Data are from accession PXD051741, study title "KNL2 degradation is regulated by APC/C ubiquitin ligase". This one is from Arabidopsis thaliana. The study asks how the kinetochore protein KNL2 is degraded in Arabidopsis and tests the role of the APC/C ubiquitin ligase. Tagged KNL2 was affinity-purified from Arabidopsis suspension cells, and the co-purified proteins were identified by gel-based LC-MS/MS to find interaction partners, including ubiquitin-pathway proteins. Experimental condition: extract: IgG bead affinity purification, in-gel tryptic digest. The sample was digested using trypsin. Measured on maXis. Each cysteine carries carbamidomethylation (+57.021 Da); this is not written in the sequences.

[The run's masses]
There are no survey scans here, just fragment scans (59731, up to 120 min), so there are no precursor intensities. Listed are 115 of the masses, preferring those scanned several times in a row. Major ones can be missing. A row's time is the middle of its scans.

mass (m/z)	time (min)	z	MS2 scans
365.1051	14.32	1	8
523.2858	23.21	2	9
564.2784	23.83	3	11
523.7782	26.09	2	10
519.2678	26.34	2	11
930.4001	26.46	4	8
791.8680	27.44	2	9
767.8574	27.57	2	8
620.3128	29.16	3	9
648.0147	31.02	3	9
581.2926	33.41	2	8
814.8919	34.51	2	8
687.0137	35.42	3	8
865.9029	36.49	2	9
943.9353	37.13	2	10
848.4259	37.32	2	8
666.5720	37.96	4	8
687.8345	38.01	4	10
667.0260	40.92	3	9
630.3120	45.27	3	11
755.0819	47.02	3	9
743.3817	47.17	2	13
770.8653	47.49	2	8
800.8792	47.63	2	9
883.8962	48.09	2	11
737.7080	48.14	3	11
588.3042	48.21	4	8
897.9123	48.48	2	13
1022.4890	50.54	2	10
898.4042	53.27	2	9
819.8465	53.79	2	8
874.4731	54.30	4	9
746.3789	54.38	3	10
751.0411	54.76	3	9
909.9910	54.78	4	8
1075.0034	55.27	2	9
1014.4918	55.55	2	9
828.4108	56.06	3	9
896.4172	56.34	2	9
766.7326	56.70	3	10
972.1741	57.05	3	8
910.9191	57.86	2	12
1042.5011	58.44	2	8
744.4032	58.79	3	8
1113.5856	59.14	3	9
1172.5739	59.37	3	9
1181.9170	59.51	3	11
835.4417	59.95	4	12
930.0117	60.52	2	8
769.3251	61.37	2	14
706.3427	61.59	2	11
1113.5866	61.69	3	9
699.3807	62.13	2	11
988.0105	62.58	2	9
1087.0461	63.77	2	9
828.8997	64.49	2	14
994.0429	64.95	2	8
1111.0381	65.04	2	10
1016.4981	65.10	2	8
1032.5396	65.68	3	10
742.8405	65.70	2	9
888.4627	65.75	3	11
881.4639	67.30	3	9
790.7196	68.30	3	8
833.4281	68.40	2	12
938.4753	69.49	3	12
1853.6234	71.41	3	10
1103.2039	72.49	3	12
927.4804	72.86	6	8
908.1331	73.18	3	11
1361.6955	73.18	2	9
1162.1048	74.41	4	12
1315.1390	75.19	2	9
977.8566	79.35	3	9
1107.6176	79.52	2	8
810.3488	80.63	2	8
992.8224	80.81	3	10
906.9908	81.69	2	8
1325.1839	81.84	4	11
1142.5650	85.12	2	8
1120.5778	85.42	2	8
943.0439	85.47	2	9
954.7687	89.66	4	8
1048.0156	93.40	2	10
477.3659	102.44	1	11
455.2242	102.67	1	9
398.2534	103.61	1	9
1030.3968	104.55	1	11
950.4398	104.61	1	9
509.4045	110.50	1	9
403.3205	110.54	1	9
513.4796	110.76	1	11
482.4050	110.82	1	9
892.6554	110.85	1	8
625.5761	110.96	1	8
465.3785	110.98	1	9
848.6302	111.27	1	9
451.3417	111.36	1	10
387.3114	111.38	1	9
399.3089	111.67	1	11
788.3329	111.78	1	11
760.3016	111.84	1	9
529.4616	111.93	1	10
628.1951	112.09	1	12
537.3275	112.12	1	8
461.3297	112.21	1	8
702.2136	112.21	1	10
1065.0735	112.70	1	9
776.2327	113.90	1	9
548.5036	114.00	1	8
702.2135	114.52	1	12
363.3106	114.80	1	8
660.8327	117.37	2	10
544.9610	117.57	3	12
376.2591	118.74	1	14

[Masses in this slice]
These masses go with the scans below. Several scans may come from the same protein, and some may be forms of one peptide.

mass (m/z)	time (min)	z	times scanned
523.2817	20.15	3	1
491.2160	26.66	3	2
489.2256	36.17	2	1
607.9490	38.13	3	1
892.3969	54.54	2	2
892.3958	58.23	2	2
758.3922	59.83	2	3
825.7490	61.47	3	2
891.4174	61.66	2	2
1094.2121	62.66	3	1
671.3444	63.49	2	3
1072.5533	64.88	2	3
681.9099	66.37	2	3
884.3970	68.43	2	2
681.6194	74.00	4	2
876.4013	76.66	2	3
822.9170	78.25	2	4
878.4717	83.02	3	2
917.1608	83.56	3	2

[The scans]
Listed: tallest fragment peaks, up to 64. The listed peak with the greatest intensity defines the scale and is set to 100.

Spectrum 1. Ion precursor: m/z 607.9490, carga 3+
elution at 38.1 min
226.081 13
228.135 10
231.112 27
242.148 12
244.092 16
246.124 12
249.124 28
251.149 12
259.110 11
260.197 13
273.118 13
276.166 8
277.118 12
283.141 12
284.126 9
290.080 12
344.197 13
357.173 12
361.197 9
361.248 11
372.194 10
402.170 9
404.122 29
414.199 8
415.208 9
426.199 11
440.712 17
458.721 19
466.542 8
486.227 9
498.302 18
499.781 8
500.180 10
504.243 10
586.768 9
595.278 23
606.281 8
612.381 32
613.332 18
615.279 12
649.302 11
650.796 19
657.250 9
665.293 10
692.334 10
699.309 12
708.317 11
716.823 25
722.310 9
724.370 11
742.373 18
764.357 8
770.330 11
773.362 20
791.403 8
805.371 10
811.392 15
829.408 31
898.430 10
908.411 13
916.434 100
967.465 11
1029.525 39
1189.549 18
Ions assigned:
226.081 → int. NE-H2O
228.135 → int. LN
244.092 → int. NE
249.124 → a2
259.110 → b2-H2O
260.197 → y2
277.118 → b2
290.080 → int. EC
361.248 → y3
372.194 → b3-H2O
404.122 → int. NEC
415.208 → y7^2+
458.721 → y8^2+
486.227 → b4-H2O
498.302 → y4
504.243 → b4
586.768 → y10-NH3^2+
595.278 → y10^2+
613.332 → y5
615.279 → b5-H2O
650.796 → y11-H2O^2+
708.317 → y12-NH3^2+
716.823 → y12^2+
724.370 → y6-H2O
742.373 → y6
764.357 → y13-H2O^2+
773.362 → y13^2+
811.392 → y7-H2O
829.408 → y7
898.430 → y8-H2O
916.434 → y8
1029.525 → y9
1189.549 → y10
Proposed sequence: EFLNECLSSEDHTIK
Chance of being right: 99%
Runners-up: nothing close

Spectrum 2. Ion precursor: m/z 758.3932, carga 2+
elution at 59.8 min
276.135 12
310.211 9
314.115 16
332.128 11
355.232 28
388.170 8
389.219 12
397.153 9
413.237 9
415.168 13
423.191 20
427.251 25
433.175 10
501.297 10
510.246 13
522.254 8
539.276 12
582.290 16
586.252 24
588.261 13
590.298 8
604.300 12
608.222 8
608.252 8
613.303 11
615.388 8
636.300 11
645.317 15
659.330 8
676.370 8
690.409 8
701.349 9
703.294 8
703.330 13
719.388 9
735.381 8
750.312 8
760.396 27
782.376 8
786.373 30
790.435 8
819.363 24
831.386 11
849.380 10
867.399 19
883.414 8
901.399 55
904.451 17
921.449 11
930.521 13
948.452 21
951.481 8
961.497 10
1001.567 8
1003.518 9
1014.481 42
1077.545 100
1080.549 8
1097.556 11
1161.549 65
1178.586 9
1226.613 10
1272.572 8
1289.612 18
Ions assigned:
355.232 → b3
389.219 → int. LQF
423.191 → y3
522.254 → y4-CH4SO
586.252 → y4
615.388 → b5
636.300 → y10-H2O^2+
645.317 → y10^2+
786.373 → y6
901.399 → y7
930.521 → b8
1014.481 → y8
1097.556 → y9-CH4SO
1161.549 → y9
1272.572 → y10-NH3
1289.612 → y10
Proposed sequence: ILQFLDSIYM(ox)EK
Chance of being right: 99%
Runners-up: nothing close

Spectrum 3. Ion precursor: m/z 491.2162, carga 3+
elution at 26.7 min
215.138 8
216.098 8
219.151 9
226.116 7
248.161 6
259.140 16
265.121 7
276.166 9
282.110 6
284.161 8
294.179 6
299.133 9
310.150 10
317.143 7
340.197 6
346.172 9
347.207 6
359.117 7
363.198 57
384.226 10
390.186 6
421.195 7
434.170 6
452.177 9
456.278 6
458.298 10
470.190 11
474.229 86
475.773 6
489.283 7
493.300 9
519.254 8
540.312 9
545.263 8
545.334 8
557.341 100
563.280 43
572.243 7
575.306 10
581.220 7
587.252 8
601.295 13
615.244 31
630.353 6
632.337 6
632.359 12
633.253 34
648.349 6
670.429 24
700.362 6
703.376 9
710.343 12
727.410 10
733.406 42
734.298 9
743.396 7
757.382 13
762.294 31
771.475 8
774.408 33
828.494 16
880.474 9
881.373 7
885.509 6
Ions assigned: no assignments
Proposed sequence: unidentified

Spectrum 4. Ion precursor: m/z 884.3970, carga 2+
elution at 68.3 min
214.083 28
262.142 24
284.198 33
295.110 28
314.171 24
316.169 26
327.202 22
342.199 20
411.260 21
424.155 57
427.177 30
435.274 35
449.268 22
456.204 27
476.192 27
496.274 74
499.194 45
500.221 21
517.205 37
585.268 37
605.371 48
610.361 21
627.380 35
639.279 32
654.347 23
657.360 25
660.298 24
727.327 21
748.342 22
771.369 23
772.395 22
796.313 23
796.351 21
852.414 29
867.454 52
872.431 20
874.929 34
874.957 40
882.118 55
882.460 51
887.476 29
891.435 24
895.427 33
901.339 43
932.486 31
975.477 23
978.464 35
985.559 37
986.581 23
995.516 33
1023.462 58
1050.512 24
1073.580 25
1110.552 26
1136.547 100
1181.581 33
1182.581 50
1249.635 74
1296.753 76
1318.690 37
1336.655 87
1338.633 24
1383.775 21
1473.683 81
Ions assigned:
295.110 → b2
424.155 → b3
435.274 → y3
605.371 → y5
867.454 → y7
901.339 → b7
995.516 → y8
1110.552 → y9
1181.581 → y10
1473.683 → y12
Proposed sequence: FM(ox)EYADQMMGLFLR
Chance of being right: 99%
Runners-up: nothing close

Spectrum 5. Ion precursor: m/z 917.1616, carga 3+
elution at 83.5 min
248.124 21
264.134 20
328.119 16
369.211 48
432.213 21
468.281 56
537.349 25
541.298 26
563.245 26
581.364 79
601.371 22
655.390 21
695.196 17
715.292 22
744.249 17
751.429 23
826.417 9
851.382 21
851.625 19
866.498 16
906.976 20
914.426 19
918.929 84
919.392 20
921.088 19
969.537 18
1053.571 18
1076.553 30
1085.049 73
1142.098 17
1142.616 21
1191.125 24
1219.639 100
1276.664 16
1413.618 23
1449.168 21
Ions assigned:
369.211 → b4
468.281 → b5
581.364 → b6
866.498 → b9
906.976 → y18^2+
1076.553 → y22-NH3^2+
1085.049 → y22^2+
1191.125 → y24^2+
1219.639 → y25^2+
Proposed sequence: (+26)-TAIGVLGDLADTLGSHVGGLIQQSVSSK
Chance of being right: 40%
Runners-up: nothing close

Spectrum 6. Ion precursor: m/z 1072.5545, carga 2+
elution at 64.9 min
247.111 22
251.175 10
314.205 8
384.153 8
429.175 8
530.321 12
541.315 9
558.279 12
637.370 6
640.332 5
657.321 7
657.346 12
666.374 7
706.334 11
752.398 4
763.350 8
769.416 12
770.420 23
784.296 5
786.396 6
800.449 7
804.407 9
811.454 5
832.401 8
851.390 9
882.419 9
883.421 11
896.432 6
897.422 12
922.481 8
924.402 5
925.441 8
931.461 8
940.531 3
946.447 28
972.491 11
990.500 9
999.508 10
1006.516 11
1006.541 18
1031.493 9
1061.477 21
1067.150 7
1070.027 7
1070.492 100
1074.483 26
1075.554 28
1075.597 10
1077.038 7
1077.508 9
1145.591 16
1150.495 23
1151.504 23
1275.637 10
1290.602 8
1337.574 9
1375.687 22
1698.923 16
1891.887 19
Ions assigned:
429.175 → y4-NH3
752.398 → y7-NH3
769.416 → y7
804.407 → y15^2+
931.461 → b8
999.508 → y9
1006.516 → b18^2+
1145.591 → b10
1375.687 → b12
1698.923 → b15
Proposed sequence: IFEFLHGSTIETPIINQAN
Chance of being right: 80%
Runners-up: nothing close

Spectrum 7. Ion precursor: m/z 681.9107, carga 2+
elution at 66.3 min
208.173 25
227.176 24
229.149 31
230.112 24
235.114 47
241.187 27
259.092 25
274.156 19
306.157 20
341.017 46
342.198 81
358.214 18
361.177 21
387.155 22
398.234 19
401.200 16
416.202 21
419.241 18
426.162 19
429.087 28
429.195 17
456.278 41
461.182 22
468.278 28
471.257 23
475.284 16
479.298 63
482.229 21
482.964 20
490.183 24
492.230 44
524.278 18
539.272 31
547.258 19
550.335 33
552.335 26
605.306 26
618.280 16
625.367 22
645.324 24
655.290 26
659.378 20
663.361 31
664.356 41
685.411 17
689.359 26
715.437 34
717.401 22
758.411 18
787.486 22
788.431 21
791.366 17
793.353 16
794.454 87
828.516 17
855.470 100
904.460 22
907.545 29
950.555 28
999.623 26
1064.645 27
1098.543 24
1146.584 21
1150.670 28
Ions assigned:
227.176 → y2-H2O
230.112 → b2
456.278 → b4
479.298 → y4
550.335 → y5
552.335 → b5-NH3
794.454 → y7
907.545 → y8
Proposed sequence: TQLLIPFAPHIL
Chance of being right: 70%
Runners-up: nothing close

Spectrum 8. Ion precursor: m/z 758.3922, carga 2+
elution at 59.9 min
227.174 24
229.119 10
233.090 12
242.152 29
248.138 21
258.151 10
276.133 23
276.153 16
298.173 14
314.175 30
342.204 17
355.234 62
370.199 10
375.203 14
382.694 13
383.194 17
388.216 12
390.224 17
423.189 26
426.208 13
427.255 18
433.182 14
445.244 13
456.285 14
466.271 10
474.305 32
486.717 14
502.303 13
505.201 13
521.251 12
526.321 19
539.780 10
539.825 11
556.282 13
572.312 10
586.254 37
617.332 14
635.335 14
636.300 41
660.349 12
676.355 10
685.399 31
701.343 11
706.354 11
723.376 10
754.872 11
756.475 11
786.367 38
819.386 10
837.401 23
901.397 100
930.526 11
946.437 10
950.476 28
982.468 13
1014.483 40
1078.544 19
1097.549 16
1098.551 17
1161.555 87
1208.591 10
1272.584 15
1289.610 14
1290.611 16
Same precursor as scan 2 and at about the same time. The peaks in common include that scan's b8, y3, y4, y6, y7, y8, y9 and y10.
Ions assigned:
227.174 → b2
229.119 → int. LD
242.152 → int. LQ
248.138 → int. QF-CO
276.133 → int. QF
276.153 → y2
355.234 → b3
423.189 → y3
474.305 → a4
502.303 → b4
586.254 → y4
636.300 → y10-H2O^2+
786.367 → y6
837.401 → y7-CH4SO
901.397 → y7
930.526 → b8
1014.483 → y8
1097.549 → y9-CH4SO
1098.551 → y9-CH4SO 13C
1161.555 → y9
1272.584 → y10-NH3
1289.610 → y10
1290.611 → y10 13C
Proposed sequence: ILQFLDSIYM(ox)EK
Chance of being right: 99%
Runners-up: nothing close

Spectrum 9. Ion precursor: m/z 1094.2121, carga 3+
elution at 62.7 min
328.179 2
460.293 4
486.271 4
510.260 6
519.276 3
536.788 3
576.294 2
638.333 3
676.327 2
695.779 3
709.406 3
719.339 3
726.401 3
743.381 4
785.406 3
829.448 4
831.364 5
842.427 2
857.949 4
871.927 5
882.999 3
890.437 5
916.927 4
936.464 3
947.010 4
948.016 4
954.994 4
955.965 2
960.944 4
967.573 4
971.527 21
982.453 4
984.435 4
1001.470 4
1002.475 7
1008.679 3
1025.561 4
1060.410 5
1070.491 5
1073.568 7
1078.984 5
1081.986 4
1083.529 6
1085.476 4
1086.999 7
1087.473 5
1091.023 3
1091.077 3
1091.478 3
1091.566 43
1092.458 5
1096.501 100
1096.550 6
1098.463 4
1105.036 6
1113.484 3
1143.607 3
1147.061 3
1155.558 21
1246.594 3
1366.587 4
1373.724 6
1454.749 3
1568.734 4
Ions assigned:
486.271 → y10^2+
536.788 → y11^2+
971.527 → y10
1105.036 → b21^2+
1143.607 → y12
1155.558 → b22^2+
1373.724 → y14
Proposed sequence: HISPLNSIDDFNDVGPSVVMATPGGLQSGLSR
Chance of being right: 60%
Runners-up: nothing close

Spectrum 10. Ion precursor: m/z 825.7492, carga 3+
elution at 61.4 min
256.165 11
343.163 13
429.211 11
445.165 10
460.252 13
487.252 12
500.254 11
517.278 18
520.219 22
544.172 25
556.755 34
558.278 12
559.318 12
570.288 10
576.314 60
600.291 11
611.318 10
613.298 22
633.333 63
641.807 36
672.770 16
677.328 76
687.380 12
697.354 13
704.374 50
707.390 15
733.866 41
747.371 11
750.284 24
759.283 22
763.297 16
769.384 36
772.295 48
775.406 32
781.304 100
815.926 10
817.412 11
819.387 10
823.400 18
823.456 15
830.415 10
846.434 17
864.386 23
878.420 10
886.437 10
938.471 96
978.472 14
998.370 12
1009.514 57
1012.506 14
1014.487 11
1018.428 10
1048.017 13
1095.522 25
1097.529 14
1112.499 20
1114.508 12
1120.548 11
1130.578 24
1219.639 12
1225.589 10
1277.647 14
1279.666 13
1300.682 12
Ions assigned:
256.165 → int. ALA
556.755 → b11^2+
576.314 → y5
613.298 → b12^2+
633.333 → y6
641.807 → b13^2+
677.328 → b14^2+
704.374 → y7
733.866 → b15^2+
769.384 → b16^2+
775.406 → y8
886.437 → b18^2+
938.471 → y9
1009.514 → y10
1112.499 → b11
1120.548 → b23-H2O^2+
1225.589 → b12
Proposed sequence: SATAHEEAMLAIGALAYAAGPNFAK
Chance of being right: 90%
Runners-up: nothing close

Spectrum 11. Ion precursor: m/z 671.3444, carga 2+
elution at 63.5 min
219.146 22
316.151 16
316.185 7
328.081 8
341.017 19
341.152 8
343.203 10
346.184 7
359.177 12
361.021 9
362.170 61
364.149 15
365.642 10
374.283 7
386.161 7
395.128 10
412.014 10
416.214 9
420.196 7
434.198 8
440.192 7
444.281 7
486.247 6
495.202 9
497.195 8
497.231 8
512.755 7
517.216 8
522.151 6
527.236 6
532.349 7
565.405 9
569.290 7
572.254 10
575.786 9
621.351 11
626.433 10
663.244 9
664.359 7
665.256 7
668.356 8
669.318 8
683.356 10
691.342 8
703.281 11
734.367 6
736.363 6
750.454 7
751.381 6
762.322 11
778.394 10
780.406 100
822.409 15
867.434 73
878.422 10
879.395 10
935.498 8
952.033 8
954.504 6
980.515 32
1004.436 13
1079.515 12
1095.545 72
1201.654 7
Ions assigned:
219.146 → a2
316.151 → int. DIS
362.170 → b3
683.356 → y5
780.406 → y6
867.434 → y7
980.515 → y8
1095.545 → y9
Proposed sequence: FVDISPFVFDR
Chance of being right: 99%
Runners-up: nothing close

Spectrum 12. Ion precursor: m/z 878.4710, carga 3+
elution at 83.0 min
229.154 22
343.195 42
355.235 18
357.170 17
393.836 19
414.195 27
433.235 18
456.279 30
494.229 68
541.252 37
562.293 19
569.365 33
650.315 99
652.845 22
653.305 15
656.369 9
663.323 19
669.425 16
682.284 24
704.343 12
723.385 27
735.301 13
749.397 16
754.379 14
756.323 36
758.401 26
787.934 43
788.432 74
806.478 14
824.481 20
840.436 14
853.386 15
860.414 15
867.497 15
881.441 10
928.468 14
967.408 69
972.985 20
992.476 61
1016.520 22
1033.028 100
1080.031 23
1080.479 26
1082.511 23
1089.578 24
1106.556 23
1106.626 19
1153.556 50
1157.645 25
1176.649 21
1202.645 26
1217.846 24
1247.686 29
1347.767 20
Ions assigned:
343.195 → b3
355.235 → int. QLL
456.279 → b4
569.365 → b5
749.397 → y12-H2O^2+
758.401 → y12^2+
867.497 → b8-NH3
1033.028 → y17^2+
1089.578 → y18^2+
1202.645 → y20^2+
Proposed sequence: TQLLIPFAPHILQFLDSIYM(ox)EK
Chance of being right: 60%
Runners-up: nothing close

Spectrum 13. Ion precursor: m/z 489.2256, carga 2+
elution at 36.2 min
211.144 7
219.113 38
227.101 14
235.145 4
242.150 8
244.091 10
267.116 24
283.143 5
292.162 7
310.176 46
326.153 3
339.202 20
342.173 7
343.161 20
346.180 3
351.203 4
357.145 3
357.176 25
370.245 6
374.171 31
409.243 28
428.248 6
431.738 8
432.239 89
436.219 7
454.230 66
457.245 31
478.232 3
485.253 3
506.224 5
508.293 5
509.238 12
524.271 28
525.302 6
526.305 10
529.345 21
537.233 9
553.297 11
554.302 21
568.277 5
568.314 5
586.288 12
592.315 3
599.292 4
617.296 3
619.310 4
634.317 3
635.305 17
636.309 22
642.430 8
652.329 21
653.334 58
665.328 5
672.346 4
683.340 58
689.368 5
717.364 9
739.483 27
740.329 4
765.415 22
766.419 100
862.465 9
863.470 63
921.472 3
Ions assigned:
267.116 → a2
310.176 → y2
342.173 → y5^2+
457.245 → y3
568.277 → y4-H2O
586.288 → y4
665.328 → y5-H2O
683.340 → y5
Proposed sequence: YMPEFYK
Chance of being right: 75%
Runners-up: nothing close

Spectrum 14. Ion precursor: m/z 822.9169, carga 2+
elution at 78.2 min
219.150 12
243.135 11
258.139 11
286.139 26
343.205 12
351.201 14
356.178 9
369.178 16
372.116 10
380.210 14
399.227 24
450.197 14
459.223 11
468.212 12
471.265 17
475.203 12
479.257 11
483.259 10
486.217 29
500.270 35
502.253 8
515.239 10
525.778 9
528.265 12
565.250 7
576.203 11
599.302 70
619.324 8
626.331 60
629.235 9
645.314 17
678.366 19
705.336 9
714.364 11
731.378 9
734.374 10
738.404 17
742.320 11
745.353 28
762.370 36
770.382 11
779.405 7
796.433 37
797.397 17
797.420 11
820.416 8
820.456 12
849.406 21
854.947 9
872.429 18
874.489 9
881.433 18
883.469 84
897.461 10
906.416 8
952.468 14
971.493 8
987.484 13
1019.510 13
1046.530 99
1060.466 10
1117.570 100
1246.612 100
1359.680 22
Ions assigned:
243.135 → int. LE
286.139 → b3
351.201 → y3
399.227 → b4
479.257 → y4
500.270 → a5
528.265 → b5
599.302 → b6
626.331 → y5
734.374 → a7
745.353 → b7-NH3
762.370 → b7
779.405 → y7-NH3
796.433 → y7
849.406 → b8
883.469 → y8
906.416 → b9
1019.510 → b10
1046.530 → y9
1117.570 → y10
1246.612 → y11
1359.680 → y12
Proposed sequence: N(deam)GILEAYSGIFQGFK
Chance of being right: 98%
Runners-up: nothing close

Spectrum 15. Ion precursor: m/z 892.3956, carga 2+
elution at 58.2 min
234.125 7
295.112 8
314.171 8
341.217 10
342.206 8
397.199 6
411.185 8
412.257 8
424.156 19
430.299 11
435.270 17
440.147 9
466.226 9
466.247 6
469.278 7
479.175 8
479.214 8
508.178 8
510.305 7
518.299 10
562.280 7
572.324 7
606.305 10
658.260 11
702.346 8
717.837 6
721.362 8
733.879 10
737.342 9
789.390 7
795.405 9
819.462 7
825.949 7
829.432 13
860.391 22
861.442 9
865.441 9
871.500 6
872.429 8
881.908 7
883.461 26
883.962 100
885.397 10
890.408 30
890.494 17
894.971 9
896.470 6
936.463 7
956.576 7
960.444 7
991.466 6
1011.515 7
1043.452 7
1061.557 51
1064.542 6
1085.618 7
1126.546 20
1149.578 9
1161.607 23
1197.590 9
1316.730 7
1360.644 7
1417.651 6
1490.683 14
Compared with scan 4, the neutral mass is about 16.00 Da heavier. Recurring here: scan 4's b2, b3 and y3. Moved by the same mass: that scan's y7 to 883.461, y8 to 1011.515, y9 to 1126.546, y10 to 1197.590.
Ions assigned:
295.112 → b2
424.156 → b3
435.270 → y3
658.260 → b5
819.462 → y7-CH4SO
883.461 → y7
1011.515 → y8
1126.546 → y9
1197.590 → y10
1360.644 → y11
Proposed sequence: FM(ox)EYADQMM(ox)GLFLR
Chance of being right: 55%
Runners-up: FM(ox)EYADQM(ox)MGLFLR [45%]
The doubt is over which residue is modified.

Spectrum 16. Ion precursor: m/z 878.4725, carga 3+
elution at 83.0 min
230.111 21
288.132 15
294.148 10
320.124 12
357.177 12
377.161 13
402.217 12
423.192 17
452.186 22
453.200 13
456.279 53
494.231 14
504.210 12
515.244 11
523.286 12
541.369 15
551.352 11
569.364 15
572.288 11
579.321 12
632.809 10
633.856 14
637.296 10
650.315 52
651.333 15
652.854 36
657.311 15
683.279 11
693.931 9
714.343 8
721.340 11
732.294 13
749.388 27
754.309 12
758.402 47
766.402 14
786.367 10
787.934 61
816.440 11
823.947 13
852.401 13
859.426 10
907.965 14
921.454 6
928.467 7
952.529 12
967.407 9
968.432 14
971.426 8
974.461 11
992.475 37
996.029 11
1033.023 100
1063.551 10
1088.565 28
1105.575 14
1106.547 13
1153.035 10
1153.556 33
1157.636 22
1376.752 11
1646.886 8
Ions assigned:
230.111 → b2
423.192 → y3
456.279 → b4
541.369 → a5
551.352 → b5-H2O
569.364 → b5
749.388 → y12-H2O^2+
786.367 → y6
1033.023 → y17^2+
Proposed sequence: TQLLIPFAPHILQFLDSIYM(ox)EK
Chance of being right: 90%
Runners-up: nothing close

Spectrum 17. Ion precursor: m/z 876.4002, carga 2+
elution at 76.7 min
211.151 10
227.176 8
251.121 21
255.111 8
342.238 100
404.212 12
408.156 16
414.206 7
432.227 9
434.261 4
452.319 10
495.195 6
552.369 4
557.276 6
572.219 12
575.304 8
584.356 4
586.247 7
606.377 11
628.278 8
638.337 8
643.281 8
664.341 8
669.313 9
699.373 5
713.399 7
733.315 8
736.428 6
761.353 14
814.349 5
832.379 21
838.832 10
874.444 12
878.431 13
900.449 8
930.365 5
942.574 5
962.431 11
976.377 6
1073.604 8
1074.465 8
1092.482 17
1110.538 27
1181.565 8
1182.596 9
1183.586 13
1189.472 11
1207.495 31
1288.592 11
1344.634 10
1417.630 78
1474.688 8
Relative to scan 4, the neutral mass is about 15.99 Da lighter. Recurring here: that scan's y9 and y10. Shifted by that mass: that scan's b3 to 408.156.
Ions assigned:
251.121 → a2
408.156 → b3
1110.538 → y9
1181.565 → y10
1344.634 → y11
Proposed sequence: FMEYADQMMGLFLR
Chance of being right: 90%
Runners-up: nothing close

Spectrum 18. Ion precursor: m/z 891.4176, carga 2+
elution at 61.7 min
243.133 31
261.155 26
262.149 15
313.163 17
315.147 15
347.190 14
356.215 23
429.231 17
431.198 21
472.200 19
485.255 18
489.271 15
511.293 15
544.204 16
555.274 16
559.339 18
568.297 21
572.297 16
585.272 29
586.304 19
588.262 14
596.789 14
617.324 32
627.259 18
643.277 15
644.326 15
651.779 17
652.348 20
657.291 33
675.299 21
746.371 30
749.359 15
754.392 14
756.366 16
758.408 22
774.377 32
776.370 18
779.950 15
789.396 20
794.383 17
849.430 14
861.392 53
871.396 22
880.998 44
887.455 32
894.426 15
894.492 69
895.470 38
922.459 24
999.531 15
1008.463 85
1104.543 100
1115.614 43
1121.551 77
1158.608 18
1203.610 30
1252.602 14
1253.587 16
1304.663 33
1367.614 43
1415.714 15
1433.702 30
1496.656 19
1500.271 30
Ions assigned:
261.155 → y2
431.198 → y7^2+
489.271 → y4
617.324 → y5
643.277 → b6-H2O
675.299 → y11-H2O^2+
746.371 → y6
756.366 → b7-H2O
774.377 → b7
861.392 → y7
1008.463 → y8
1104.543 → y9-NH3
1121.551 → y9
1252.602 → y10
1367.614 → y11
1496.656 → y12
Proposed sequence: VSVEDMLFDEQDINK
Chance of being right: 99%
Runners-up: nothing close

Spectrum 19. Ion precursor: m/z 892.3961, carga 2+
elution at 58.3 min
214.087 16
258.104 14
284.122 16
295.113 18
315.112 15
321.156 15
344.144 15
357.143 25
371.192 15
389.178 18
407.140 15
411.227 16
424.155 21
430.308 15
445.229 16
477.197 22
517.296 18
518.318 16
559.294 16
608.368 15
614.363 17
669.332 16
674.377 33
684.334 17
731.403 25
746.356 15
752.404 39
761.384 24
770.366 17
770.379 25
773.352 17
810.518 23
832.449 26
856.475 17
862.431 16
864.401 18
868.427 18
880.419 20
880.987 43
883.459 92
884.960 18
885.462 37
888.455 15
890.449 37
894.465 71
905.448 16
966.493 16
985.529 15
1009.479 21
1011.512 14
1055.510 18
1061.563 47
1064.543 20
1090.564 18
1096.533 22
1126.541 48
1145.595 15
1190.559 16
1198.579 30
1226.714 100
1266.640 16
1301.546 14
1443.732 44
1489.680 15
Against scan 4, the neutral mass is about 16.00 Da heavier. Recurring here: that scan's b2 and b3. Moved by the same mass: scan 4's y7 to 883.459, y8 to 1011.512, y9 to 1126.541, y12 to 1489.680.
Ions assigned:
295.113 → b2
424.155 → b3
752.404 → y6
883.459 → y7
1011.512 → y8
1126.541 → y9
1489.680 → y12
Proposed sequence: FM(ox)EYADQMM(ox)GLFLR
Chance of being right: 85%
Runners-up: nothing close

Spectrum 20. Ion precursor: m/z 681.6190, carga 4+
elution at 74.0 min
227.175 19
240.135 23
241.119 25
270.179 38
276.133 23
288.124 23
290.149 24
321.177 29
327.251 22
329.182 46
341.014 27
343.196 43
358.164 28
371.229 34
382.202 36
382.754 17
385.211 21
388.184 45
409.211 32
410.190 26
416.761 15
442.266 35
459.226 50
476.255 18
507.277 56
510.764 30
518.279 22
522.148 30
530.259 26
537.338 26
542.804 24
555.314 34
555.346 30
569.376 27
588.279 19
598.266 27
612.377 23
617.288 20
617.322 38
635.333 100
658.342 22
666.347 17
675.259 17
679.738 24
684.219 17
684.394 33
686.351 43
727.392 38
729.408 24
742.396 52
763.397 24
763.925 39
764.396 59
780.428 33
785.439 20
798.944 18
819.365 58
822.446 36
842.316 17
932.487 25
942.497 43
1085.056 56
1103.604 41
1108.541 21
Ions assigned:
270.179 → int. IGV
321.177 → y3
343.196 → b4
382.202 → y7^2+
385.211 → int. VLGD
442.266 → b5
476.255 → y14^3+
507.277 → y5
537.338 → b6-H2O
555.346 → b6
612.377 → b7
617.322 → y6-H2O
635.333 → y6
727.392 → b8
742.396 → y15^2+
763.397 → y7
798.944 → y16^2+
942.497 → y19^2+
1085.056 → y22^2+
1103.604 → y11
Proposed sequence: TAIGVLGDLADTLGSHVGGLIQQSVSSK
Chance of being right: 99%
Runners-up: nothing close

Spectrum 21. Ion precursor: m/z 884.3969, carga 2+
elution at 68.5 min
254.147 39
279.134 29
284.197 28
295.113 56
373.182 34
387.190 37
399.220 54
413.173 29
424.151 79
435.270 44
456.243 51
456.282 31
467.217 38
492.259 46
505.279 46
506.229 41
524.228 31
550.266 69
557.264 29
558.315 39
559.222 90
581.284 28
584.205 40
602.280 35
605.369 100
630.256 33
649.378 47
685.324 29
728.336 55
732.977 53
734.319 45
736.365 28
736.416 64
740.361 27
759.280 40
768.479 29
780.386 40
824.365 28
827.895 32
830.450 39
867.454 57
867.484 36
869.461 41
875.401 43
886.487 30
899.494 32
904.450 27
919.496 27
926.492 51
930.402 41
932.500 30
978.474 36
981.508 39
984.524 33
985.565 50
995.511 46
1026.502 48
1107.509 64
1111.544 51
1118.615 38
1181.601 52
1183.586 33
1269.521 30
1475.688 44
Same precursor as scan 4 and at about the same time. Recurring here: scan 4's b2, b3, y3, y5, y7 and y8.
Ions assigned:
295.113 → b2
424.151 → b3
435.270 → y3
605.369 → y5
728.336 → y12-H2O^2+
736.416 → y6
867.454 → y7
875.401 → p-H2O^2+
978.474 → y8-NH3
995.511 → y8
1269.521 → b11-CH4SO
Proposed sequence: FM(ox)EYADQMMGLFLR
Chance of being right: 99%
Runners-up: nothing close

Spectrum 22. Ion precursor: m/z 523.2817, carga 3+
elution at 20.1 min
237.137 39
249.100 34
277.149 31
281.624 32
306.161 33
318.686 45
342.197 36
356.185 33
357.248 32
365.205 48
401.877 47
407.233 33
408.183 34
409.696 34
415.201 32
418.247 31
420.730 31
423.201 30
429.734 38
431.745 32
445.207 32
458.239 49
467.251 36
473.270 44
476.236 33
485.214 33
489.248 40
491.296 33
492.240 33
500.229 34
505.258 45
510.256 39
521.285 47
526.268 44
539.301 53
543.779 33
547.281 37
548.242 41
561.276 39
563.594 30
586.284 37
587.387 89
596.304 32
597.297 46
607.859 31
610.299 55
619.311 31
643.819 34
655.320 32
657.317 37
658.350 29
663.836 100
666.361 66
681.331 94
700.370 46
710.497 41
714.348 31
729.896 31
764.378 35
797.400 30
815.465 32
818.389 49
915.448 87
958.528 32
Ions assigned:
318.686 → b6-NH3^2+
409.696 → y7^2+
505.258 → y4-H2O
610.299 → y5
655.320 → y12-NH3^2+
663.836 → y12^2+
681.331 → y6
818.389 → y7
915.448 → y8
958.528 → b9
Proposed sequence: IKPLSNPHASNSFR
Chance of being right: 90%
Runners-up: nothing close

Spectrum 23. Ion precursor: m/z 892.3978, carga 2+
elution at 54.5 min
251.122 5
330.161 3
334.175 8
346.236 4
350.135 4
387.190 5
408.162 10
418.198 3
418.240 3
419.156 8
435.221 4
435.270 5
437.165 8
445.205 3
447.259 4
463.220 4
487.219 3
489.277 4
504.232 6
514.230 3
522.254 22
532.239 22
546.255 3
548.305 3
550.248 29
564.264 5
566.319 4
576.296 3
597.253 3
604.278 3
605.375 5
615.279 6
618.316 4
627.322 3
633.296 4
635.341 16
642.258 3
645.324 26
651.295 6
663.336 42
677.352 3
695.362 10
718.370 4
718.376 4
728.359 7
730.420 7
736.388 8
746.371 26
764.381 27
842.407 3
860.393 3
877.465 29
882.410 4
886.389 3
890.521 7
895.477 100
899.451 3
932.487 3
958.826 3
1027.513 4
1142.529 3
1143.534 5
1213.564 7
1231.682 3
Against scan 17, this peptide measures about 32.00 Da heavier. The peaks in common include scan 17's b3. Moved by the same mass: that scan's y9 to 1142.529, y10 to 1213.564.
Ions assigned:
251.122 → a2
408.162 → b3
418.240 → y3-NH3
435.270 → y3
605.375 → y5
642.258 → b5
860.393 → p-CH4SO^2+
882.410 → y7-NH3
899.451 → y7
1027.513 → y8
1142.529 → y9
1213.564 → y10
Proposed sequence: FMEYADQM(ox)M(ox)GLFLR
Chance of being right: 90%
Runners-up: nothing close

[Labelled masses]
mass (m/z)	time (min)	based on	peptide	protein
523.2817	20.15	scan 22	IKPLSNPHASNSFR	At1g52620
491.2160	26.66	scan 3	unknown	-
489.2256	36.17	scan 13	YMPEFYK (uncertain)	KPNB1, if the peptide is right
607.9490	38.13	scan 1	EFLNECLSSEDHTIK	KPNB1
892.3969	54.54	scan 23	FMEYADQM(ox)M(ox)GLFLR	KPNB1
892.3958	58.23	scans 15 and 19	FM(ox)EYADQMM(ox)GLFLR	KPNB1
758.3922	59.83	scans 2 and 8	ILQFLDSIYM(ox)EK	KPNB1
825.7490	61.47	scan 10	SATAHEEAMLAIGALAYAAGPNFAK	KPNB1
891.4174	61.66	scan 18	VSVEDMLFDEQDINK	CPSF73-I
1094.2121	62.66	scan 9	HISPLNSIDDFNDVGPSVVMATPGGLQSGLSR (uncertain)	CPSF73-I, if the peptide is right
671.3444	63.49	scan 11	FVDISPFVFDR	At1g52620
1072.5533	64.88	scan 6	IFEFLHGSTIETPIINQAN (uncertain)	KPNB1, if the peptide is right
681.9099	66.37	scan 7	TQLLIPFAPHIL (uncertain)	KPNB1, if the peptide is right
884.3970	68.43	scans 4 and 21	FM(ox)EYADQMMGLFLR	KPNB1
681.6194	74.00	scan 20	TAIGVLGDLADTLGSHVGGLIQQSVSSK	KPNB1
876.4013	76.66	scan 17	FMEYADQMMGLFLR	KPNB1
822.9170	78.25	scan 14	N(deam)GILEAYSGIFQGFK	KPNB1
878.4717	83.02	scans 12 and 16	TQLLIPFAPHILQFLDSIYM(ox)EK	KPNB1
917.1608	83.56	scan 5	(+26)-TAIGVLGDLADTLGSHVGGLIQQSVSSK (only a guess)	KPNB1, if the peptide is right

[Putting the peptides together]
- Scans 1, 2, 4, 8, 10, 14, 15, 16, 17, 19, 20, 21 and 23: 7 peptides of Importin subunit beta-1 (KPNB1, Q9FJD4). These scans cover residues 600-613, 619-643, 763-777, 782-803 and 812-854 of its 870 residues. Scans 5, 6, 7, 12 and 13 may belong here too.
- Scans 11 and 22: 2 peptides of Pentatricopeptide repeat-containing protein At1g52620 (At1g52620, Q9SSR4). These scans cover residues 9-22 and 63-73 of its 819 residues.